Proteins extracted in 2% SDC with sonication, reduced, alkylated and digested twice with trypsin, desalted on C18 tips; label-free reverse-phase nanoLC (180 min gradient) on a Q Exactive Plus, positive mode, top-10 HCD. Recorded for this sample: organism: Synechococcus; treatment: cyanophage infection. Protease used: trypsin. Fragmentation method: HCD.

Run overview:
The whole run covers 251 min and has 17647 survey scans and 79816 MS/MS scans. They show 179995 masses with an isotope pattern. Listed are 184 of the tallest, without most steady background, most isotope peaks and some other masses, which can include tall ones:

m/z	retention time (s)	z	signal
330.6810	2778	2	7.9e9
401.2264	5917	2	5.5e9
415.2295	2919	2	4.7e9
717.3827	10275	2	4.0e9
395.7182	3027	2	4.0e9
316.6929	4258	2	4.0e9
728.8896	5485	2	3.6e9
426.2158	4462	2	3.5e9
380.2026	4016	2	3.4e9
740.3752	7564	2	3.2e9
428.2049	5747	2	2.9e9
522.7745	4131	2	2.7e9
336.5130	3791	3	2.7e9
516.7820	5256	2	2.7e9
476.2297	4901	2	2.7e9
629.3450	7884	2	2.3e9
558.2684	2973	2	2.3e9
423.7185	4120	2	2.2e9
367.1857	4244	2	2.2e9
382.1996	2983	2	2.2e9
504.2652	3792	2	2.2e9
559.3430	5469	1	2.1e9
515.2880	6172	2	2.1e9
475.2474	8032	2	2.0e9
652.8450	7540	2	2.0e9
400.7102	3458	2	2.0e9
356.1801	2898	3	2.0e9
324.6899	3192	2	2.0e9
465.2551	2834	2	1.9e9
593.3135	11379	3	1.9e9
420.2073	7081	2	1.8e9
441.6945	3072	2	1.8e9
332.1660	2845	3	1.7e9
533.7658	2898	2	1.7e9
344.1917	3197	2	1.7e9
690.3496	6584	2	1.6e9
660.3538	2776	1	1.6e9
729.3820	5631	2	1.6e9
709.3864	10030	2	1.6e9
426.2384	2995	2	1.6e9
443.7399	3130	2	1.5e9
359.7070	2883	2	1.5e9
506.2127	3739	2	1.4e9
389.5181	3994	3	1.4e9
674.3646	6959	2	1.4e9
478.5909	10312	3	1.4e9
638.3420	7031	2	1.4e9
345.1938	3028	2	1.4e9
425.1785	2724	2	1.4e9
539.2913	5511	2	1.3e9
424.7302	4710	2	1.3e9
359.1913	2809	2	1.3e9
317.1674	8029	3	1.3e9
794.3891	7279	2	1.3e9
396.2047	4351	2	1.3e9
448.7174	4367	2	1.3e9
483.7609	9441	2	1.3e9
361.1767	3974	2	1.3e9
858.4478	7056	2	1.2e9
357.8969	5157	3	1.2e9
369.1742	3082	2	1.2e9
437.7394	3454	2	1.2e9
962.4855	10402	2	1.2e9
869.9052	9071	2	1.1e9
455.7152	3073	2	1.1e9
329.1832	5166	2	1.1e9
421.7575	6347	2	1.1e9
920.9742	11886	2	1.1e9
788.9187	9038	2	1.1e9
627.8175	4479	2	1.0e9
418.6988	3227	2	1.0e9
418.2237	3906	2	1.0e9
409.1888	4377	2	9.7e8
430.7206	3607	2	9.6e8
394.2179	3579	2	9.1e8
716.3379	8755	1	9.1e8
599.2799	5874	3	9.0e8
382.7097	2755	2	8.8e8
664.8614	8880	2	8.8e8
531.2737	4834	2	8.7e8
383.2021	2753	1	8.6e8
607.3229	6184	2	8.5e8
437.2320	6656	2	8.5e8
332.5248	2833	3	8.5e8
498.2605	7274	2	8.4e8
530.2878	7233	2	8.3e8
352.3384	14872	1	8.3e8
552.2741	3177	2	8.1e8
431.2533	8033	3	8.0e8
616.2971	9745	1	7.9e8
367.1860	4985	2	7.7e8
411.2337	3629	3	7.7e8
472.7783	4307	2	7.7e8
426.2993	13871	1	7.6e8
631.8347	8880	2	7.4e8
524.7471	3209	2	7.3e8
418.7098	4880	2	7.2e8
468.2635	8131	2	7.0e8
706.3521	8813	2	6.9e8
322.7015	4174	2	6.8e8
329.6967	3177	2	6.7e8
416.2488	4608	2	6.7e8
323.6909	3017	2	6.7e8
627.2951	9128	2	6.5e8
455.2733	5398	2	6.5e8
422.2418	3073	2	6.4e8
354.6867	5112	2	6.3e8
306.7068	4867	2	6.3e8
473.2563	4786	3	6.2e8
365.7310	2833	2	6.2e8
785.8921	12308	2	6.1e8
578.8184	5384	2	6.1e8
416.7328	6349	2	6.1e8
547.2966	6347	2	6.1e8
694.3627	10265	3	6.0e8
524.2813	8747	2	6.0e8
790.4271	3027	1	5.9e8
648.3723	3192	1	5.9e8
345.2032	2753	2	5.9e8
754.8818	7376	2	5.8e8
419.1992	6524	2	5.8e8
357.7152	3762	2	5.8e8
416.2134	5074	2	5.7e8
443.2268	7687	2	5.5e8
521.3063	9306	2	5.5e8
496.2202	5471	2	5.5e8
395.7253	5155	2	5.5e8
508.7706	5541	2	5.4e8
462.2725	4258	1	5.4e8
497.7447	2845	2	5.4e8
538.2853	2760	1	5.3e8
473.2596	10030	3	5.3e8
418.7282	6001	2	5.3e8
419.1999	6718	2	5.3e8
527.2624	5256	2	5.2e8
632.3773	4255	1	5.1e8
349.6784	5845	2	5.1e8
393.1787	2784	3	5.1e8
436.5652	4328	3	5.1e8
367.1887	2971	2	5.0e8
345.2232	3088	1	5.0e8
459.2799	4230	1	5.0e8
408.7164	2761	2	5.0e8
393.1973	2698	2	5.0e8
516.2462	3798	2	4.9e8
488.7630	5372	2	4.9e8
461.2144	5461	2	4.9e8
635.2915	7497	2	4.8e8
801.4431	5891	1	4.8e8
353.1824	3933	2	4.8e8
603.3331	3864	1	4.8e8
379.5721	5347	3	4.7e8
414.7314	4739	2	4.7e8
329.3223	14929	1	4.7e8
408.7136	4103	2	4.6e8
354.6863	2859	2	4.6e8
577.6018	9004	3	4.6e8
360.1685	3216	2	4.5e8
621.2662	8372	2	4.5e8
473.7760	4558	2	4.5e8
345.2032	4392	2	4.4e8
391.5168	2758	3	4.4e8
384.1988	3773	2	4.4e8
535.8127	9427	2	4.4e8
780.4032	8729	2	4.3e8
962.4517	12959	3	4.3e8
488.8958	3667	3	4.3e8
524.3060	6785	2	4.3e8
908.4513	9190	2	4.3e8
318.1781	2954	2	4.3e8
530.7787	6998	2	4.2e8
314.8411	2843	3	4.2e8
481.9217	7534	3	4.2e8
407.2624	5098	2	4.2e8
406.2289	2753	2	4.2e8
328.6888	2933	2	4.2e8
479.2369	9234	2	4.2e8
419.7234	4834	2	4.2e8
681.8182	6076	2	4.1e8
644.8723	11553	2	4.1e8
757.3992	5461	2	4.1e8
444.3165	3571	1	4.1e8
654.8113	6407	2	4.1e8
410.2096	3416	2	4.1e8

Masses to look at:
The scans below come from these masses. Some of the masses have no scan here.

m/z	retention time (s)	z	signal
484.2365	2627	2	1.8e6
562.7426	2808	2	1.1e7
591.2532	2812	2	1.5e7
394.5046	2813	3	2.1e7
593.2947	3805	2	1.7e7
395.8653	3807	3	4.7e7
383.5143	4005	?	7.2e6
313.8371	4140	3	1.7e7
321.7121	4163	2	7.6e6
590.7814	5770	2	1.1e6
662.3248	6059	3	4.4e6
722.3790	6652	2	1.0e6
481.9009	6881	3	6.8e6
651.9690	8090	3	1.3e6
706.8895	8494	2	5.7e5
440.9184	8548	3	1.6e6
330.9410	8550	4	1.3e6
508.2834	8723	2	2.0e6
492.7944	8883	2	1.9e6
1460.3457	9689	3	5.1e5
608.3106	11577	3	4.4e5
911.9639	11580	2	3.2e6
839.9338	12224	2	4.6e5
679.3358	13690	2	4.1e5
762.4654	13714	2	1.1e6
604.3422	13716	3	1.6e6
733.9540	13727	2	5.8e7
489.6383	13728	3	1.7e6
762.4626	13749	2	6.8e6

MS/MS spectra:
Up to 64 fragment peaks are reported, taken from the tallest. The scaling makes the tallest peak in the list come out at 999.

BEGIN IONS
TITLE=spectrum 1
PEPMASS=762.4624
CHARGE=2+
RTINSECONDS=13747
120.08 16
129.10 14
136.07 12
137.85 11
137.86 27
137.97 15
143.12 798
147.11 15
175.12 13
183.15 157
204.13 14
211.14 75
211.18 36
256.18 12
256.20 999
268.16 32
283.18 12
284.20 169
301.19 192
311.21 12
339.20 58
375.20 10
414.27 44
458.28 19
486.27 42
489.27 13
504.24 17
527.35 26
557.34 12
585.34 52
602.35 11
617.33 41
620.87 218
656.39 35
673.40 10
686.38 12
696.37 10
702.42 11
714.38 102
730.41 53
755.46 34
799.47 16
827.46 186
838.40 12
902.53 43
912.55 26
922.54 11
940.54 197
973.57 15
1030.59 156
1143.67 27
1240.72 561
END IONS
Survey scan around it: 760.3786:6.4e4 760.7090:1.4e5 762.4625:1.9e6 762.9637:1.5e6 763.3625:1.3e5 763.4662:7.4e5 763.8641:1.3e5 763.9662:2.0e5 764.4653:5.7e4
Annotated peaks: 147.11: y1, 204.13: y2, 301.19: y3, 414.27: y4, 527.35: y5, 656.39: y6, 755.46: y7, 902.53: y8, 973.57: y9, 1030.59: y10, 1143.67: y11, 1240.72: y12, 620.87: y12^2, 284.20: b2, 129.10: y1-18, 283.18: y3-18, 143.12: a1, 256.20: a2, 183.15: int. IP-28, 211.14: int. IP, 268.16: int. PIG, 339.20: int. PIGA, 375.20: int. GAFV, 486.27: int. PIGAF, 489.27: int. FVEI, 585.34: int. PIGAFV, 120.08: Imm-F
Rank 1: [Carbamidomethyl]-IIPIGAFVEILPGK
Confidence in the match: favoured, 65%
Next best: -

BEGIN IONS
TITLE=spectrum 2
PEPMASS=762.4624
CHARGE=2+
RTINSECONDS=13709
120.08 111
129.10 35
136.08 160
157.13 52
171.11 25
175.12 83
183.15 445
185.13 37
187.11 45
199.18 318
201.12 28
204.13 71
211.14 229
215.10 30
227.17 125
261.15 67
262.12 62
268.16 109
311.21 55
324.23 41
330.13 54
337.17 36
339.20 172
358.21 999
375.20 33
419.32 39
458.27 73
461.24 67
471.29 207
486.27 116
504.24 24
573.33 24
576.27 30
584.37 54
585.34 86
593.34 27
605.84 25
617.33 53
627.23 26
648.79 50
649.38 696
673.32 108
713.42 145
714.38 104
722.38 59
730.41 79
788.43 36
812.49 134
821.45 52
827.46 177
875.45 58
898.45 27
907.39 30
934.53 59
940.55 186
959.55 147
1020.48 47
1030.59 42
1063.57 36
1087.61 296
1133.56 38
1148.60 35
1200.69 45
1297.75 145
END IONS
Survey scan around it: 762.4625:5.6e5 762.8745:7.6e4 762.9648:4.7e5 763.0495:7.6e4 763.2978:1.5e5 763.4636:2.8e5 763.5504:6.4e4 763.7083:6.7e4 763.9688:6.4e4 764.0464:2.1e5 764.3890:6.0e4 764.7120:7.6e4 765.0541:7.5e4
Annotated peaks: no ion series assigned
Rank 1: unknown

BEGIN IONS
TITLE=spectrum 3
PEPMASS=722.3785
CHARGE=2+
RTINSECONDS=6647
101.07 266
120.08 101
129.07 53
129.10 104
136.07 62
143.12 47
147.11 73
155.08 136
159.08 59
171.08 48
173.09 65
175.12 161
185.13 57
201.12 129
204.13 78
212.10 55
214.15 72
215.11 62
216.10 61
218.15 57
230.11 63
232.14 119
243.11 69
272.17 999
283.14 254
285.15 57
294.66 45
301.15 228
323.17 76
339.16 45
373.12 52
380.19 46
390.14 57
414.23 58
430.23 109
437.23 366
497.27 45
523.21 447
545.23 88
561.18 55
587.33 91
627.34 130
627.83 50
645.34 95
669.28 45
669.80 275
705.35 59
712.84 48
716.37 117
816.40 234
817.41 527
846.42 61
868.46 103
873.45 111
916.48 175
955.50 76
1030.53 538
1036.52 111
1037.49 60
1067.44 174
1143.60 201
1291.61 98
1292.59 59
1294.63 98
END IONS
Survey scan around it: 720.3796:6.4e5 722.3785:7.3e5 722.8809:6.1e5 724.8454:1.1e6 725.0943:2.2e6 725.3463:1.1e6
Annotated peaks: 175.12: y1, 232.14: y2, 587.33: y5, 716.37: y6, 817.41: y7, 916.48: y8, 1030.53: y9, 1143.60: y10, 173.09: b2, 301.15: b3, 414.23: b4, 627.34: b6, 215.11: y2-17, 627.83: y11-17^2, 155.08: b2-18, 283.14: b3-18, 101.07: Imm-Q
Rank 1: ATQINVTENQIGR
Confidence in the match: secure, 99%
Next best: -

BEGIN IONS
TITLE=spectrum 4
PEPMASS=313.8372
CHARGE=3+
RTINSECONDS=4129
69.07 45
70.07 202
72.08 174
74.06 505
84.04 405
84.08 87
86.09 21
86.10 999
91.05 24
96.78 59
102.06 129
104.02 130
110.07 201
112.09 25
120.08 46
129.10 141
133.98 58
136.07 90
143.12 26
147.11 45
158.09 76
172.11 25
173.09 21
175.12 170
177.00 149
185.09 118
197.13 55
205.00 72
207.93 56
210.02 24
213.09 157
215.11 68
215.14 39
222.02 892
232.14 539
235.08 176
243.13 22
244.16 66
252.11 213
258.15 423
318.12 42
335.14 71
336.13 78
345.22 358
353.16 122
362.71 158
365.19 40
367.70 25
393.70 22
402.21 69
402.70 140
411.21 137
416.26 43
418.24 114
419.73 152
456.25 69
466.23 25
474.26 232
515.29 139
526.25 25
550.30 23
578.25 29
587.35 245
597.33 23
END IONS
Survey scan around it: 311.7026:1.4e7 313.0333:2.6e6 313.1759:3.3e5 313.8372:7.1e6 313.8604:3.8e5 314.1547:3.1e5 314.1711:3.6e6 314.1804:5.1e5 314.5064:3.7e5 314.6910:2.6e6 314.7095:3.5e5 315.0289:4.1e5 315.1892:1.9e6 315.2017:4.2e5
Annotated peaks: 175.12: y1, 232.14: y2, 345.22: y3, 474.26: y4, 587.35: y5, 362.71: y6^2, 419.73: y7^2, 353.16: b3, 466.23: b4, 158.09: y1-17, 215.11: y2-17, 456.25: y4-18, 411.21: y7-17^2, 335.14: b3-18, 336.13: b3-17, 578.25: b5-17, 74.06: a1, 243.13: int. LE, 252.11: int. NH, 365.19: int. NHL, 84.04: Imm-E-18, 86.10: Imm-L/I, 102.06: Imm-E, 110.07: Imm-H, 112.09: Imm-R-17
Rank 1: TNHLEIGR
Confidence in the match: secure, 99%
Next best: -

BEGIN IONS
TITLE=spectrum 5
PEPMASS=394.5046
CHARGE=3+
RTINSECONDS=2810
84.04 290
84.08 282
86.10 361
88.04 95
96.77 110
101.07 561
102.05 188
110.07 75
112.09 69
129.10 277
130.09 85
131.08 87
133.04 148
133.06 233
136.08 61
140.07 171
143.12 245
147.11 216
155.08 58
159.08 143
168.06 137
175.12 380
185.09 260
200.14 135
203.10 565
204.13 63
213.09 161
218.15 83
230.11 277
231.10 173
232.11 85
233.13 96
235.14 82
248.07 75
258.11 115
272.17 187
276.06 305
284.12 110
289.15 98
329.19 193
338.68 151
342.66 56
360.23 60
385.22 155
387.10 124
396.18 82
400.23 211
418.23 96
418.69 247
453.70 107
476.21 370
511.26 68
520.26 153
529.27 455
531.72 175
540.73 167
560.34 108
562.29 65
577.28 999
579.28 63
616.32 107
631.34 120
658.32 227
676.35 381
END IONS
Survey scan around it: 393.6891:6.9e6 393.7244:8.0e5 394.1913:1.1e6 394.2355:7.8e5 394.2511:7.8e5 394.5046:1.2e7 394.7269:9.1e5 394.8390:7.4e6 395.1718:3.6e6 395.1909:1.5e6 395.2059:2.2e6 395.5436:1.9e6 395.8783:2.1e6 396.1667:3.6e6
Annotated peaks: 175.12: y1, 360.23: y2, 520.26: y3, 577.28: y4, 289.15: y4^2, 676.35: y5, 338.68: y5^2, 418.69: y6^2, 476.21: y7^2, 540.73: y8^2, 231.10: b2, 531.72: y8-18^2, 213.09: b2-18, 203.10: a2, 84.04: Imm-E-18, 88.04: Imm-D, 102.05: Imm-E, 112.09: Imm-R-17, 133.04: Imm-C(cam)
Rank 1: TEDC[Carbamidomethyl]VGC[Carbamidomethyl]K[Carbamidomethyl]R
Confidence in the match: probable, 90%
Next best: -

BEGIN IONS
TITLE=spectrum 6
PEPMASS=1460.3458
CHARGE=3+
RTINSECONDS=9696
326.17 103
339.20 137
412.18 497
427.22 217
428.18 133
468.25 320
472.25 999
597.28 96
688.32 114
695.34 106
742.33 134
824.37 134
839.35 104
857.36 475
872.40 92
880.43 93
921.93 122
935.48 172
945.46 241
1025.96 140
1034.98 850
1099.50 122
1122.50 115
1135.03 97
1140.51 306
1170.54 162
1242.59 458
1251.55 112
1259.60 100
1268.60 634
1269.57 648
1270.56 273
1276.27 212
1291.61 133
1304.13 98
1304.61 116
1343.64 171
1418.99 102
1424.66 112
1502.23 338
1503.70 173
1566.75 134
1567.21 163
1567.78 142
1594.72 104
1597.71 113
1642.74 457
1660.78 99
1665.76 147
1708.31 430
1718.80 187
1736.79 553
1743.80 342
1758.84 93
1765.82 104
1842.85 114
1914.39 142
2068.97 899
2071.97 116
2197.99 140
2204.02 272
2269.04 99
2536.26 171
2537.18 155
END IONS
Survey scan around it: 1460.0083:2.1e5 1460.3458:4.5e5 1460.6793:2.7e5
Annotated peaks: no ion series assigned
Rank 1: unassigned

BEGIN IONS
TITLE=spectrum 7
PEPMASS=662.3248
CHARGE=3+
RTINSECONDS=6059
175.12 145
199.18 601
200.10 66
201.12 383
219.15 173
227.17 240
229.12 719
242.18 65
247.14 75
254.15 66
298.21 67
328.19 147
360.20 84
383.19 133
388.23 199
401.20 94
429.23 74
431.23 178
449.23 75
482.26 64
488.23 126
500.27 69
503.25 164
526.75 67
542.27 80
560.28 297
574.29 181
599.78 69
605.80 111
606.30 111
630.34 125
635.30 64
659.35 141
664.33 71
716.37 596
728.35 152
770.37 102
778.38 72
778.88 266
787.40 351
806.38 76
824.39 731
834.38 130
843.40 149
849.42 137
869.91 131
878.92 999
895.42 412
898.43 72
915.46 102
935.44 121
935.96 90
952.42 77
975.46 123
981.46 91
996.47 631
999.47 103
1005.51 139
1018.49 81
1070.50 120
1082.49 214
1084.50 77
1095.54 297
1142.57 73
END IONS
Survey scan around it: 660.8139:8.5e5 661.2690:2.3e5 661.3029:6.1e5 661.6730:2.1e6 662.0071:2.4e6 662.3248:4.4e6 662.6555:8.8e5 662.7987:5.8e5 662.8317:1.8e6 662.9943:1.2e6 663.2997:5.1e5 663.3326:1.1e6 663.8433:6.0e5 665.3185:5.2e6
Annotated peaks: 175.12: y1, 360.20: y3, 431.23: y4, 560.28: y5, 659.35: y6, 716.37: y7, 787.40: y8, 915.46: y9, 869.91: y18^2, 247.14: b2, 542.27: b5, 898.43: b9, 999.47: b10, 1070.50: b11, 599.78: b12^2, 635.30: b13^2, 449.23: y9-18^2, 981.46: b10-18, 526.75: b11-18^2, 219.15: a2
Rank 1: FVASHPMAGTAQAGVEAGQR
Confidence in the match: secure, 99%
Next best: -
Likely interfering peptide: IIAETGAGQHGVATATVC[Carbamidomethyl]AR, charge 3, m/z 661.67; its peaks: 227.17: b2, 298.21: b3, 606.30: y5, 778.38: y7, 849.42: y8, 1005.51: y10, 1142.57: y11

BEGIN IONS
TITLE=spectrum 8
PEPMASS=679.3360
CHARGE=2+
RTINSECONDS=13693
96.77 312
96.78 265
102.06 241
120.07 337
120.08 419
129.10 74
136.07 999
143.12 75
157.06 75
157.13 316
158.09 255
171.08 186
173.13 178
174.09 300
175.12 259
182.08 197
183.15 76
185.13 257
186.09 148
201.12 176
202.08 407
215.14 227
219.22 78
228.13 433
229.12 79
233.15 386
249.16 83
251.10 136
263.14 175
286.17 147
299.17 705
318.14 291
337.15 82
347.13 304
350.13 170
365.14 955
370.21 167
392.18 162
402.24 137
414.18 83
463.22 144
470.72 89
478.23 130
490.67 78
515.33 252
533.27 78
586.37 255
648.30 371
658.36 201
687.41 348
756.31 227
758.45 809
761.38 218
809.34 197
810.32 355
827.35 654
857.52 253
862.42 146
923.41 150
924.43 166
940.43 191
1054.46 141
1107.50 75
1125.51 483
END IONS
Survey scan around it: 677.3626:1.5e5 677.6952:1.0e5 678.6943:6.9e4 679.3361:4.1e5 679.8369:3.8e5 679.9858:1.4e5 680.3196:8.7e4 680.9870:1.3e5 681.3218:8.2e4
Annotated peaks: 120.07: y1, 233.15: y2, 202.08: b2, 365.14: b3, 478.23: b4, 756.31: b6, 827.35: b7, 940.43: b8, 1125.51: b10, 102.06: y1-18, 215.14: y2-18, 286.17: y3-18, 862.42: y8-18, 347.13: b3-18, 809.34: b7-18, 810.32: b7-17, 923.41: b8-17, 1107.50: b10-18, 174.09: a2, 337.15: a3, 157.13: int. AI-28, 158.09: int. NA-28, 185.13: int. AI, 186.09: int. NA, 201.12: int. ID-28, 228.13: int. IN, 229.12: int. ID, 251.10: int. SY, 299.17: int. AIN, 350.13: int. DYA, 370.21: int. AINA, 392.18: int. YID, 463.22: int. IDYA, 136.07: Imm-Y
Rank 1: NSYIDYAINALT
Confidence in the match: secure, 99%
Next best: -

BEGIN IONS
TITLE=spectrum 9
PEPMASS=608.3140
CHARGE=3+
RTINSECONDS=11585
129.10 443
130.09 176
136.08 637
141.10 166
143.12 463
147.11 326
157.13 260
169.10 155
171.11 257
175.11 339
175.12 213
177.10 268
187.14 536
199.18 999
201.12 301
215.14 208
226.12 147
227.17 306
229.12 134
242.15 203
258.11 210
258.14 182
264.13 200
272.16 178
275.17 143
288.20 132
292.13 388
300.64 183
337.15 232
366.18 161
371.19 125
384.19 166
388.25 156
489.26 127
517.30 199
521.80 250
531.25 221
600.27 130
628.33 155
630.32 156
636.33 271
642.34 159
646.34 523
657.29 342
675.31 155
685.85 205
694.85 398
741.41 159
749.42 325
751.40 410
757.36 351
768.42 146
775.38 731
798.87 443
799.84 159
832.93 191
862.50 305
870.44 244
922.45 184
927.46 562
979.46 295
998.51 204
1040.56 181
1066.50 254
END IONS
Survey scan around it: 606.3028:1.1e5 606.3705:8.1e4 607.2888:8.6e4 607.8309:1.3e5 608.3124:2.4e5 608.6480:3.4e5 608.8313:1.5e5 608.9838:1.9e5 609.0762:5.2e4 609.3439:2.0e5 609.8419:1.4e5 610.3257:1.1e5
Annotated peaks: 147.11: y1, 275.17: y2, 388.25: y3, 517.30: y4, 646.34: y5, 775.38: y6, 922.45: y7, 979.46: y8, 1066.50: y9, 798.87: y15^2, 227.17: b2, 129.10: y1-18, 130.09: y1-17, 258.14: y2-17, 628.33: y5-18, 199.18: a2, 226.12: int. PAG, 292.13: int. GFS, 371.19: int. ELQ, 384.19: int. PAGTG, 531.25: int. PAGTGF
Rank 1: LIPAGTGFSGFEEELQK
Confidence in the match: secure, 99%
Next best: -

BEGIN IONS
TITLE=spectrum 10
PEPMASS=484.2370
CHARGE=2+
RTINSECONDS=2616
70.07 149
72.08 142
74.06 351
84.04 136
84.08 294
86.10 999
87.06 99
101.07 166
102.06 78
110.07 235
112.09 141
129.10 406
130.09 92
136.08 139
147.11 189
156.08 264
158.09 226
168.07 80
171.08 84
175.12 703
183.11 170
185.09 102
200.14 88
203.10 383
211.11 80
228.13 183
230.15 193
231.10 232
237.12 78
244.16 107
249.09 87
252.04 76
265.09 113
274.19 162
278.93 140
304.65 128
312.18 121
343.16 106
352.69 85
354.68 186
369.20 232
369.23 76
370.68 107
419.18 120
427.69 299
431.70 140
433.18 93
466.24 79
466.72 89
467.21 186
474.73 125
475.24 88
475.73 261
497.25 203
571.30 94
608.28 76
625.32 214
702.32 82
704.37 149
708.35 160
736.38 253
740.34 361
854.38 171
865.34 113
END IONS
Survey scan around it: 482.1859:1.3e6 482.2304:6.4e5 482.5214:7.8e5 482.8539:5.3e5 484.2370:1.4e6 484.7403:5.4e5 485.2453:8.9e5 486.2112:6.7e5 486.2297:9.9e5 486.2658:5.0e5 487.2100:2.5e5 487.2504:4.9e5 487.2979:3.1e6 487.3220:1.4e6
Annotated peaks: 175.12: y1, 312.18: y2, 369.20: y3, 497.25: y4, 625.32: y5, 740.34: y6, 370.68: y6^2, 854.38: y7, 427.69: y7^2, 228.13: b2, 343.16: b3, 158.09: y1-17, 608.28: y5-17, 304.65: y5-17^2, 419.18: y7-17^2, 211.11: b2-17, 200.14: a2, 475.24: precursor-18^2, 475.73: precursor-17^2, 84.04: Imm-Q-17, 86.10: Imm-L/I, 87.06: Imm-N, 101.07: Imm-Q, 110.07: Imm-H, 112.09: Imm-R-17
Rank 1: LNDQQGHR
Confidence in the match: secure, 99%
Next best: -

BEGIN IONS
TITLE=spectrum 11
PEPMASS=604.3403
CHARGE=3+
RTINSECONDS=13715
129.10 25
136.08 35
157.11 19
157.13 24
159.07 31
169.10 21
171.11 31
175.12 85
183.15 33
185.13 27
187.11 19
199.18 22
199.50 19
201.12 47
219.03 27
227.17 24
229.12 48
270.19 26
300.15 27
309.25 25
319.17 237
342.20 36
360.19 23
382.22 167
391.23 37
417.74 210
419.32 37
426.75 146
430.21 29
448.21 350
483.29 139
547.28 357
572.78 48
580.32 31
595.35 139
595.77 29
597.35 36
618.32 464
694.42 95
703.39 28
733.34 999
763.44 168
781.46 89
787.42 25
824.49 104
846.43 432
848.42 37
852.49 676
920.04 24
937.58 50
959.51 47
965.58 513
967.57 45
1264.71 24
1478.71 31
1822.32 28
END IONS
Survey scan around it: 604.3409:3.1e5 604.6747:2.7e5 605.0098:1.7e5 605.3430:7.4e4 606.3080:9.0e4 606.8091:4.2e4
Annotated peaks: 175.12: y1, 319.17: y3, 448.21: y4, 547.28: y5, 618.32: y6, 733.34: y7, 846.43: y8, 959.51: y9, 270.19: b2, 595.35: b5, 694.42: b6, 781.46: b7, 391.23: b7^2, 852.49: b8, 426.75: b8^2, 965.58: b9, 483.29: b9^2, 597.35: b11^2, 1264.71: b12, 157.11: y1-18, 430.21: y4-18, 763.44: b7-18, 382.22: b7-18^2, 417.74: b8-18^2, 824.49: a8, 937.58: a9, 157.13: int. AL-28, 159.07: int. SA, 169.10: int. VS-18, 171.11: int. AV, 185.13: int. AL, 187.11: int. VS, 199.18: int. LL-28, 201.12: int. LD-28, 227.17: int. LL, 229.12: int. LD, 300.15: int. LDA, 342.20: int. LLD
Rank 1: LRPLDVSALLDAVESGR
Confidence in the match: secure, 99%
Next best: -

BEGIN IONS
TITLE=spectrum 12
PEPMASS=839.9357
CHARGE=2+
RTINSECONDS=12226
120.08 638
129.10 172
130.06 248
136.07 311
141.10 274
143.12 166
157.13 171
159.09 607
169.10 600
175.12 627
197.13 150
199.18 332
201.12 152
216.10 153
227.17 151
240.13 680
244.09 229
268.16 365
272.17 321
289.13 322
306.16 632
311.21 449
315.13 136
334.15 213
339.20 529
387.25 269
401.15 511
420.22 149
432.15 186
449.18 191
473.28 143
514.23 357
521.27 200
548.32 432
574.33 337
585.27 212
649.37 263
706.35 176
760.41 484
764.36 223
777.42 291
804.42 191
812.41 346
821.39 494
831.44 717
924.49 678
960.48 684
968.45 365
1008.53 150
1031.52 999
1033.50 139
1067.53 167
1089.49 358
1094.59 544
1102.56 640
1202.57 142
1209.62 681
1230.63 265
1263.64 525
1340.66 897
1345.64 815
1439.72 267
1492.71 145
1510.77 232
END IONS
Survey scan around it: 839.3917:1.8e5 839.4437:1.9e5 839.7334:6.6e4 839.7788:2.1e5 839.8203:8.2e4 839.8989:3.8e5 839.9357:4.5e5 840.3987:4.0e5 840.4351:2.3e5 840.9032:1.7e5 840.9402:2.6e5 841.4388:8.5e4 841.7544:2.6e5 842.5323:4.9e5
Annotated peaks: 175.12: y1, 548.32: y4, 649.37: y5, 777.42: y6, 924.49: y7, 1094.59: y9, 1209.62: y10, 1340.66: y11, 1439.72: y12, 1510.77: y13, 804.42: y14^2, 169.10: b2, 240.13: b3, 339.20: b4, 585.27: b6, 760.41: y6-17, 141.10: a2, 311.21: a4, 268.16: int. PAV, 514.23: int. PAVMD, 120.08: Imm-F, 136.07: Imm-Y
Rank 1: APAVMDGLFQTPIYR
Confidence in the match: secure, 99%
Next best: -
Likely interfering peptide: WFDQAAEAWTQAVR, charge 2, m/z 839.90; its peaks: 334.15: b2, 449.18: b3, 473.28: y4, 574.33: y5, 831.44: y7, 960.48: y8, 1031.52: y9, 1102.56: y10, 1345.64: y12, 1492.71: y13

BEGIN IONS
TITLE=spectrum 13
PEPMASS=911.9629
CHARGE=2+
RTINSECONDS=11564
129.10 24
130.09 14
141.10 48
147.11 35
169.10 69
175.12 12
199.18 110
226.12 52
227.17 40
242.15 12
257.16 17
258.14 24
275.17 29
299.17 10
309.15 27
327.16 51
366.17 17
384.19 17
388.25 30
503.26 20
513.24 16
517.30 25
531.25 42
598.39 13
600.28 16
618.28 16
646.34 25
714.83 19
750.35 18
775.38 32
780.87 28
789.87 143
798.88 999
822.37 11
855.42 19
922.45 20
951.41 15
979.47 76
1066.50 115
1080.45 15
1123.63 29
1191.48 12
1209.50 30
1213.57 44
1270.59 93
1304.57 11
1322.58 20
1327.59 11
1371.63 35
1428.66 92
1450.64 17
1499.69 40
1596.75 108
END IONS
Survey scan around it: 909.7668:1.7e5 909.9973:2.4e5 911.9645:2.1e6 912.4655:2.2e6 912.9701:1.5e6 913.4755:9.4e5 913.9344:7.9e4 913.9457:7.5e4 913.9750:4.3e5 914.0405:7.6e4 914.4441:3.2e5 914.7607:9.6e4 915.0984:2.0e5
The same neutral mass as scan 9, in a different charge state and at about the same time. The peaks in common include that scan's y3, y4, y5, y6, y7, y8, y9 and y15^2.
Annotated peaks: 147.11: y1, 275.17: y2, 388.25: y3, 517.30: y4, 646.34: y5, 775.38: y6, 922.45: y7, 979.47: y8, 1066.50: y9, 1213.57: y10, 1270.59: y11, 1371.63: y12, 1428.66: y13, 714.83: y13^2, 1499.69: y14, 750.35: y14^2, 1596.75: y15, 798.88: y15^2, 855.42: y16^2, 227.17: b2, 129.10: y1-18, 130.09: y1-17, 257.16: y2-18, 258.14: y2-17, 789.87: y15-18^2, 199.18: a2, 141.10: int. PA-28, 169.10: int. PA, 226.12: int. PAG, 242.15: int. LQ, 327.16: int. PAGT, 384.19: int. PAGTG, 531.25: int. PAGTGF
Rank 1: LIPAGTGFSGFEEELQK
Confidence in the match: secure, 99%
Next best: -

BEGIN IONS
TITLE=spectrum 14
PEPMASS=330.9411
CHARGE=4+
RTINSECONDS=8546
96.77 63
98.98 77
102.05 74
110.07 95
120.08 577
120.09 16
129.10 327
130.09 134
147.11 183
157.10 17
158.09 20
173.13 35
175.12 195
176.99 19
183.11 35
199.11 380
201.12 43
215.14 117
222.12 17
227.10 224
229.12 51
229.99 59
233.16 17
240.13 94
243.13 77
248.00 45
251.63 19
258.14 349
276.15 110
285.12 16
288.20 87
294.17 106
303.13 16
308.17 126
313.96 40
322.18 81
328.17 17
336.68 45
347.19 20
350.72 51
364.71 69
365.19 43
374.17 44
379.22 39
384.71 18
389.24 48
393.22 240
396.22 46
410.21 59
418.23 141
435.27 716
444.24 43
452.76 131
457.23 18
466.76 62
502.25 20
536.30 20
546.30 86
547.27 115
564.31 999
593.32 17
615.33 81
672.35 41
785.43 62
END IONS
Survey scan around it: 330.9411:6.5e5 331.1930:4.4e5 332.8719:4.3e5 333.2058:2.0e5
Annotated peaks: 147.11: y1, 276.15: y2, 389.24: y3, 536.30: y4, 593.32: y5, 365.19: b3, 615.33: b5, 308.17: b5^2, 364.71: b6^2, 785.43: b7, 393.22: b7^2, 466.76: b8^2, 129.10: y1-18, 130.09: y1-17, 258.14: y2-18, 384.71: b7-17^2, 502.25: int. NHLH, 102.05: Imm-E, 110.07: Imm-H, 120.08: Imm-F
Rank 1: LNHLHLGFLEK
Confidence in the match: secure, 99%
Next best: -

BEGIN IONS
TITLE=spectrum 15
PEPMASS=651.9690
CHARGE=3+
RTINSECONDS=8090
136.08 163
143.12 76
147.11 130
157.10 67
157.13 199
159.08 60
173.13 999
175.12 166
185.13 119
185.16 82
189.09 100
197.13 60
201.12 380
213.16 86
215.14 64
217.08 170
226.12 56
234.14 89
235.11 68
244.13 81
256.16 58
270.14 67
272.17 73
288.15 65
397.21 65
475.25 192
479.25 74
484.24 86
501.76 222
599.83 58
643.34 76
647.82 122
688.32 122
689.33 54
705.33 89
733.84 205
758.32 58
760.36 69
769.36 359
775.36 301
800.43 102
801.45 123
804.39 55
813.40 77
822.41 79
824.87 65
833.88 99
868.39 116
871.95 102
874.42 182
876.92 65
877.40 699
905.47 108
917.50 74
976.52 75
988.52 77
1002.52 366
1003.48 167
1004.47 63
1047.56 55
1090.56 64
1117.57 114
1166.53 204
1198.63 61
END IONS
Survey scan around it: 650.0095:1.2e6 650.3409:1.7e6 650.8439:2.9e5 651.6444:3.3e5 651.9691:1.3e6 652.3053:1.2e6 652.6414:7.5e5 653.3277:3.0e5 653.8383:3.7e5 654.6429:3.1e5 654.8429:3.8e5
Annotated peaks: 147.11: y1, 234.14: y2, 397.21: y3, 484.24: y4, 688.32: y6, 775.36: y7, 874.42: y8, 1166.53: y10, 647.82: y11^2, 705.33: y12^2, 733.84: y13^2, 769.36: y14^2, 833.88: y15^2, 877.40: y16^2, 201.12: b2, 288.15: b3, 760.36: y14-18^2, 824.87: y15-18^2, 868.39: y16-18^2, 270.14: b3-18, 173.13: a2, 189.09: int. SE-28, 217.08: int. SE, 235.11: int. FS, 244.13: int. N[Deamidated]K, 136.08: Imm-Y
Rank 1: SLSEAGN[Deamidated]KYEVSGFSYSK
Confidence in the match: secure, 99%
Next best: -

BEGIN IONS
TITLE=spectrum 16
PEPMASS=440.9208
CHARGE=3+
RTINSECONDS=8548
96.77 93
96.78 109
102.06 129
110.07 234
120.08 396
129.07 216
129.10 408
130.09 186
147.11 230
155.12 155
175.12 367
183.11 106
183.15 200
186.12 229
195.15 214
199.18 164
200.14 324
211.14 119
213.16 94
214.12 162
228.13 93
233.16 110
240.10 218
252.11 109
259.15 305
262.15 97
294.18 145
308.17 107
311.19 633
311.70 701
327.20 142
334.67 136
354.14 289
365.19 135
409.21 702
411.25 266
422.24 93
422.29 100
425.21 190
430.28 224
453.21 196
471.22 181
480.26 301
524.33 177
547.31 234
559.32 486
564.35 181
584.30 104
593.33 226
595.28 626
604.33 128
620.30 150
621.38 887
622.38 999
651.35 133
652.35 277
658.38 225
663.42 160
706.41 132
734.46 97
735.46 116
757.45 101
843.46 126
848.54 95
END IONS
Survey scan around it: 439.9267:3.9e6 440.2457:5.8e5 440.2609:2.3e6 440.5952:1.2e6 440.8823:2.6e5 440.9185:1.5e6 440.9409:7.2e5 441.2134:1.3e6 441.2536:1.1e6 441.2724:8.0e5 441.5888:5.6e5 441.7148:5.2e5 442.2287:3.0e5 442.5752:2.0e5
The same neutral mass as scan 14, in a different charge state and at about the same time. Shared peaks include scan 14's b3, b5^2, y1 and y5.
Annotated peaks: 147.11: y1, 593.33: y5, 706.41: y6, 843.46: y7, 422.24: y7^2, 547.31: y9^2, 604.33: y10^2, 228.13: b2, 365.19: b3, 308.17: b5^2, 129.10: y1-18, 130.09: y1-17, 200.14: a2, 102.06: Imm-E, 110.07: Imm-H, 120.08: Imm-F
Rank 1: LNHLHLGFLEK
Confidence in the match: probable, 90%
Next best: -

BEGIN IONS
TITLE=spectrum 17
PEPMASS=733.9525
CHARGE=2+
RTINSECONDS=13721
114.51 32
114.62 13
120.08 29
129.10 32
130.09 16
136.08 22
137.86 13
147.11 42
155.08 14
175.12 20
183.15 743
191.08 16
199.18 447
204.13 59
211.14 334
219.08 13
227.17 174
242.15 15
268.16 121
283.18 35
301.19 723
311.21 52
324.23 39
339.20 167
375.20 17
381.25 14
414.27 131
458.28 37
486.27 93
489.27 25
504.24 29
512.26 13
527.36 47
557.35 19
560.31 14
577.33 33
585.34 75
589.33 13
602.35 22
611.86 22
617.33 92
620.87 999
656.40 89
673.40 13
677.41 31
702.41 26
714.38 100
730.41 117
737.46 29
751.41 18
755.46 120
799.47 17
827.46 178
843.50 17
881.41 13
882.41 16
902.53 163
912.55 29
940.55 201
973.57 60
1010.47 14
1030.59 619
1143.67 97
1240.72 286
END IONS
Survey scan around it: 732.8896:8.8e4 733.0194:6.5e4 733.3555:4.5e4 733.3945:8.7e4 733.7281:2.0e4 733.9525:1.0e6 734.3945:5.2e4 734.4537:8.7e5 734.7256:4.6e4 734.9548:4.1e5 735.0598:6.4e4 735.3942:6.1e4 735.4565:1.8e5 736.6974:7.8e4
Annotated peaks: 147.11: y1, 204.13: y2, 301.19: y3, 414.27: y4, 527.36: y5, 656.40: y6, 755.46: y7, 902.53: y8, 973.57: y9, 1030.59: y10, 1143.67: y11, 1240.72: y12, 620.87: y12^2, 677.41: y13^2, 227.17: b2, 324.23: b3, 940.55: b9, 129.10: y1-18, 130.09: y1-17, 283.18: y3-18, 611.86: y12-18^2, 199.18: a2, 912.55: a9, 155.08: int. PG, 183.15: int. IP-28, 211.14: int. IP, 242.15: int. IGA, 268.16: int. PIG, 339.20: int. PIGA, 375.20: int. GAFV, 381.25: int. IPIG, 486.27: int. PIGAF, 489.27: int. FVEI, 585.34: int. PIGAFV, 120.08: Imm-F
Rank 1: IIPIGAFVEILPGK
Confidence in the match: secure, 99%
Next best: -

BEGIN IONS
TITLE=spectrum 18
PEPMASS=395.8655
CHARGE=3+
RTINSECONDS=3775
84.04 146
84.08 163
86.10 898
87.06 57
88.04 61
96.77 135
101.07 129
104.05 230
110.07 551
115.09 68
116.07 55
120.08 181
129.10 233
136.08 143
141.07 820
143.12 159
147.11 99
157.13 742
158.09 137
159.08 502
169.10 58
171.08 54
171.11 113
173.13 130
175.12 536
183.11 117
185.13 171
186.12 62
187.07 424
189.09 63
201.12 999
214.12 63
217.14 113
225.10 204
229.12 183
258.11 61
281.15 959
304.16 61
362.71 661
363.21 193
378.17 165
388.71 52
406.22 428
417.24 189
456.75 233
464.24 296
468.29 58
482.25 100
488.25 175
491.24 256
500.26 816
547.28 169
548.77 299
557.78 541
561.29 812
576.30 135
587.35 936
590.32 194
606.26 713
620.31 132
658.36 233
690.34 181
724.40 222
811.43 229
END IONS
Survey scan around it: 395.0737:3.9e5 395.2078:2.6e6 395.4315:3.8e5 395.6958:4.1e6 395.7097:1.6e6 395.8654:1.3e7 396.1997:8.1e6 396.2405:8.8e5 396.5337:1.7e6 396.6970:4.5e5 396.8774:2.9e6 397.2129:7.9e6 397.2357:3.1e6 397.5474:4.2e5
Annotated peaks: 175.12: y1, 304.16: y2, 417.24: y3, 587.35: y5, 724.40: y6, 362.71: y6^2, 811.43: y7, 406.22: y7^2, 456.75: y8^2, 500.26: y9^2, 557.78: y10^2, 187.07: b2, 158.09: y1-17, 548.77: y10-18^2, 159.08: a2, 143.12: int. GI-28, 171.08: int. ST-18, 171.11: int. GI, 189.09: int. ST, 225.10: int. SH, 84.04: Imm-E-18, 86.10: Imm-L/I, 88.04: Imm-D, 110.07: Imm-H
Rank 1: ADSTSHGIIER
Confidence in the match: secure, 99%
Next best: -

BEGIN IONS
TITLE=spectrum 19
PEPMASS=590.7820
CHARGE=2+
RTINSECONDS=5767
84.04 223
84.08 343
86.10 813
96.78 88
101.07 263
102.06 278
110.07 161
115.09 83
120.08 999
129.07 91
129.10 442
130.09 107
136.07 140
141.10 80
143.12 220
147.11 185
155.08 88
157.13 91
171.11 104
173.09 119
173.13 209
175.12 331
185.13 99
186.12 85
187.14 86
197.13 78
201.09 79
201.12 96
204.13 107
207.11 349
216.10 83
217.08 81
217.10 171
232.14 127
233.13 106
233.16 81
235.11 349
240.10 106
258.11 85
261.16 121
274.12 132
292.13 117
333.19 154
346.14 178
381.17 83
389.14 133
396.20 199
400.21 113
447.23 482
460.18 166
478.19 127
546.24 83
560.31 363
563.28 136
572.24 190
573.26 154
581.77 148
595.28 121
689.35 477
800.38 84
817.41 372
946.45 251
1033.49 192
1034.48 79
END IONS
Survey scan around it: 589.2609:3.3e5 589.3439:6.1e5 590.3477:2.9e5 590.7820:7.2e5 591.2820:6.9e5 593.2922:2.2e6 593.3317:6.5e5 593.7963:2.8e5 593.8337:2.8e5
Annotated peaks: 175.12: y1, 232.14: y2, 333.19: y3, 447.23: y4, 560.31: y5, 689.35: y6, 817.41: y7, 946.45: y8, 1033.49: y9, 235.11: b2, 800.38: y7-17, 400.21: y7-18^2, 217.10: b2-18, 346.14: b3-18, 207.11: a2, 216.10: int. NT, 217.08: int. SE, 240.10: int. EQ-18, 258.11: int. EQ, 84.04: Imm-E-18, 86.10: Imm-L/I, 101.07: Imm-Q, 102.06: Imm-E, 120.08: Imm-F
Rank 1: FSEQEINTGR
Confidence in the match: secure, 99%
Next best: -

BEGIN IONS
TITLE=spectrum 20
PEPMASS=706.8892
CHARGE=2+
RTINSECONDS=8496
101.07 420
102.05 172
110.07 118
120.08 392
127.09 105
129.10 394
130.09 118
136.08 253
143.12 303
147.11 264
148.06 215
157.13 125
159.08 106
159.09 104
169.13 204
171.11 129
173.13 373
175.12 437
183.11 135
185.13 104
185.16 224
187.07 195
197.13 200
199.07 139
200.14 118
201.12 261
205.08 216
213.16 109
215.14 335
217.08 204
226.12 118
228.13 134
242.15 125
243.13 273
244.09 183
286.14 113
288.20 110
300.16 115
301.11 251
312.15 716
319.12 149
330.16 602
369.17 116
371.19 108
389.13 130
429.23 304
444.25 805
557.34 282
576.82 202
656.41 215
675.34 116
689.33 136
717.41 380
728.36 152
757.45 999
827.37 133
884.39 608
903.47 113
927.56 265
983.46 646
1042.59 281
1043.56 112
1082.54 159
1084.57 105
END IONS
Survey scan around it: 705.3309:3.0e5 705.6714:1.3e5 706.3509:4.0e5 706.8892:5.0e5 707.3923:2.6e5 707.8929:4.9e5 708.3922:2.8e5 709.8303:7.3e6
Annotated peaks: 175.12: y1, 444.25: y4, 557.34: y5, 656.41: y6, 757.45: y7, 927.56: y9, 1042.59: y10, 243.13: b2, 371.19: b3, 576.82: y11-18^2, 215.14: a2, 286.14: int. DGI, 301.11: int. QDG, 101.07: Imm-Q, 102.05: Imm-E
Rank 1: LEQDGITVIPTAR
Confidence in the match: secure, 99%
Next best: -

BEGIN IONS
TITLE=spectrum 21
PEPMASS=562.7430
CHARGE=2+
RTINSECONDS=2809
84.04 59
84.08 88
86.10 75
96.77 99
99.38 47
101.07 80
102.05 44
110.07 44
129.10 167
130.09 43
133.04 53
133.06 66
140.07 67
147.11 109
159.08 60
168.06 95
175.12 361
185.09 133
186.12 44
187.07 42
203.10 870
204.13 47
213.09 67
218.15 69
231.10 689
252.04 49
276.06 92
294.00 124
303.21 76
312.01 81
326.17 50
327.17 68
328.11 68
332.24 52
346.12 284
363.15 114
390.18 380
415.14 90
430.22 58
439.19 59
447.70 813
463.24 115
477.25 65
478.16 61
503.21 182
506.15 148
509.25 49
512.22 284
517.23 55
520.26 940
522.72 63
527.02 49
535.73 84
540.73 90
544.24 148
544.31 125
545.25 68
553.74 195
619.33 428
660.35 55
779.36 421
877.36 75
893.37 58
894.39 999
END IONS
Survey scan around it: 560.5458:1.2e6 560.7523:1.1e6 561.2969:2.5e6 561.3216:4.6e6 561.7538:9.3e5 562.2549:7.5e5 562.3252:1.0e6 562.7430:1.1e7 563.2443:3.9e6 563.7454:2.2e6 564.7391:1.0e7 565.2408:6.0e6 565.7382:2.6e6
Compared with scan 5, this peptide measures about 57.02 Da lighter. Shared peaks include scan 5's b2 and y1. Moved by the same mass, divided by the ion's charge: that scan's y2 to 303.21, y3 to 463.24, y4 to 520.26, y5 to 619.33, y6^2 to 390.18.
Annotated peaks: 175.12: y1, 303.21: y2, 463.24: y3, 520.26: y4, 619.33: y5, 779.36: y6, 390.18: y6^2, 894.39: y7, 447.70: y7^2, 512.22: y8^2, 231.10: b2, 346.12: b3, 506.15: b4, 877.36: y7-17, 439.19: y7-17^2, 503.21: y8-18^2, 213.09: b2-18, 328.11: b3-18, 203.10: a2, 478.16: a4, 553.74: precursor-18^2, 276.06: int. DC[Carbamidomethyl], 84.04: Imm-E-18, 84.08: Imm-K-17, 102.05: Imm-E, 133.04: Imm-C(cam)
Rank 1: TEDC[Carbamidomethyl]VGC[Carbamidomethyl]KR
Confidence in the match: secure, 99%
Next best: -

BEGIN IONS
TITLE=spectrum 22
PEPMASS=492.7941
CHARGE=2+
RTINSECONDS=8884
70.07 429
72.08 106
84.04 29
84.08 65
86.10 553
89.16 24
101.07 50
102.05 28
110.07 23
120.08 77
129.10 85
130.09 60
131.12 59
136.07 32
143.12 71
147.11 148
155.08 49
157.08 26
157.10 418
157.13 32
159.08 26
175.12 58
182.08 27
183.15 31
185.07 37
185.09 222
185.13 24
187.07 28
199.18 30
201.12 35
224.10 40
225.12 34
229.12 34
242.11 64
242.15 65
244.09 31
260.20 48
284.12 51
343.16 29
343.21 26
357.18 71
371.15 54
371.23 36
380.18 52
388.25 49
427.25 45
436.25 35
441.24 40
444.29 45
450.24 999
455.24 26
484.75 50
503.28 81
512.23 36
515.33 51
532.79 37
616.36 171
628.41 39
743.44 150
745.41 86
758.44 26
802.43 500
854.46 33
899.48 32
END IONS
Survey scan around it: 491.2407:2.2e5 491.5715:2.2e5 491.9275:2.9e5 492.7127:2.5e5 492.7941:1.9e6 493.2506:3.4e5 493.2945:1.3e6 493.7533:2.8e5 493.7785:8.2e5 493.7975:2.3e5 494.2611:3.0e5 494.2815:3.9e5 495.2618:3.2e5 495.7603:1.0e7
Annotated peaks: 175.12: y1, 444.29: y4, 515.33: y5, 628.41: y6, 743.44: y7, 436.25: y8^2, 242.15: b2, 357.18: b3, 427.25: y8-18^2, 225.12: b2-17, 72.08: Imm-V, 84.04: Imm-Q-17, 86.10: Imm-L/I, 101.07: Imm-Q
Rank 1: LQDLAGVLR
Confidence in the match: secure, 99%
Next best: -

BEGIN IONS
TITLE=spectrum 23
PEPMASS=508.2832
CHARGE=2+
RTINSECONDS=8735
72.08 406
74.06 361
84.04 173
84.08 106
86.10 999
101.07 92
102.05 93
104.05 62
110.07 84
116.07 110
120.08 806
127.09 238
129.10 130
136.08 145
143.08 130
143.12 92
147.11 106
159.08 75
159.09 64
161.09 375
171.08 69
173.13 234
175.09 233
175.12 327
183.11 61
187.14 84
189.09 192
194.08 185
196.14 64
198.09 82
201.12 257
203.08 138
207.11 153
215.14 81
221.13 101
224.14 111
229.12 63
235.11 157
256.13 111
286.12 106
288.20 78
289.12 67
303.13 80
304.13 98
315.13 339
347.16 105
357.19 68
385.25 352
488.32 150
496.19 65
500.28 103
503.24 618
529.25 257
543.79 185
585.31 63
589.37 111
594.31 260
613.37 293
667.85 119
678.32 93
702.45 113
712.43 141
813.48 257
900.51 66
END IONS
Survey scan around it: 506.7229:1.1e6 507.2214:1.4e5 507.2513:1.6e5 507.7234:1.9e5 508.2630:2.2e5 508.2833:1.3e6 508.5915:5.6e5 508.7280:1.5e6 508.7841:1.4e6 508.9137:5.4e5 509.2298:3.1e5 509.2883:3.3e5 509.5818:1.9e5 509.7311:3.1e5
Annotated peaks: 175.12: y1, 288.20: y2, 385.25: y3, 500.28: y4, 613.37: y5, 712.43: y6, 813.48: y7, 203.08: b2, 304.13: b3, 286.12: b3-18, 175.09: a2, 72.08: Imm-V, 74.06: Imm-T, 86.10: Imm-L/I, 104.05: Imm-M
Rank 1: AMTVLDPIR
Confidence in the match: secure, 99%
Next best: -

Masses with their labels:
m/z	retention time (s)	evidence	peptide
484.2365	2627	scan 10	LNDQQGHR
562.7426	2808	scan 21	TEDC[Carbamidomethyl]VGC[Carbamidomethyl]KR
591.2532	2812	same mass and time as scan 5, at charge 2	TEDC[Carbamidomethyl]VGC[Carbamidomethyl]K[Carbamidomethyl]R
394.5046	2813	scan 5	TEDC[Carbamidomethyl]VGC[Carbamidomethyl]K[Carbamidomethyl]R
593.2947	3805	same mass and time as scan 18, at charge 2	ADSTSHGIIER
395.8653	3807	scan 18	ADSTSHGIIER
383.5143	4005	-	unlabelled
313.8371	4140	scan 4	TNHLEIGR
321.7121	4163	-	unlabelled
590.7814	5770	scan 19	FSEQEINTGR
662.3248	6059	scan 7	FVASHPMAGTAQAGVEAGQR
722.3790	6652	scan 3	ATQINVTENQIGR
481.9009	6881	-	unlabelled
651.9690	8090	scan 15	SLSEAGN[Deamidated]KYEVSGFSYSK
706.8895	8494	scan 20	LEQDGITVIPTAR
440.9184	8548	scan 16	LNHLHLGFLEK
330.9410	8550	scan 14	LNHLHLGFLEK
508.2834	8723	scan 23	AMTVLDPIR
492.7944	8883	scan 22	LQDLAGVLR
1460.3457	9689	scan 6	unlabelled
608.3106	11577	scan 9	LIPAGTGFSGFEEELQK
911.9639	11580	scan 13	LIPAGTGFSGFEEELQK
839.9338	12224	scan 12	APAVMDGLFQTPIYR
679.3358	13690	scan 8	NSYIDYAINALT
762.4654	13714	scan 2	unlabelled
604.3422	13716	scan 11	LRPLDVSALLDAVESGR
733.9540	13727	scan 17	IIPIGAFVEILPGK
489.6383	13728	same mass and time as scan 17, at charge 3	IIPIGAFVEILPGK
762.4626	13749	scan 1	[Carbamidomethyl]-IIPIGAFVEILPGK (uncertain)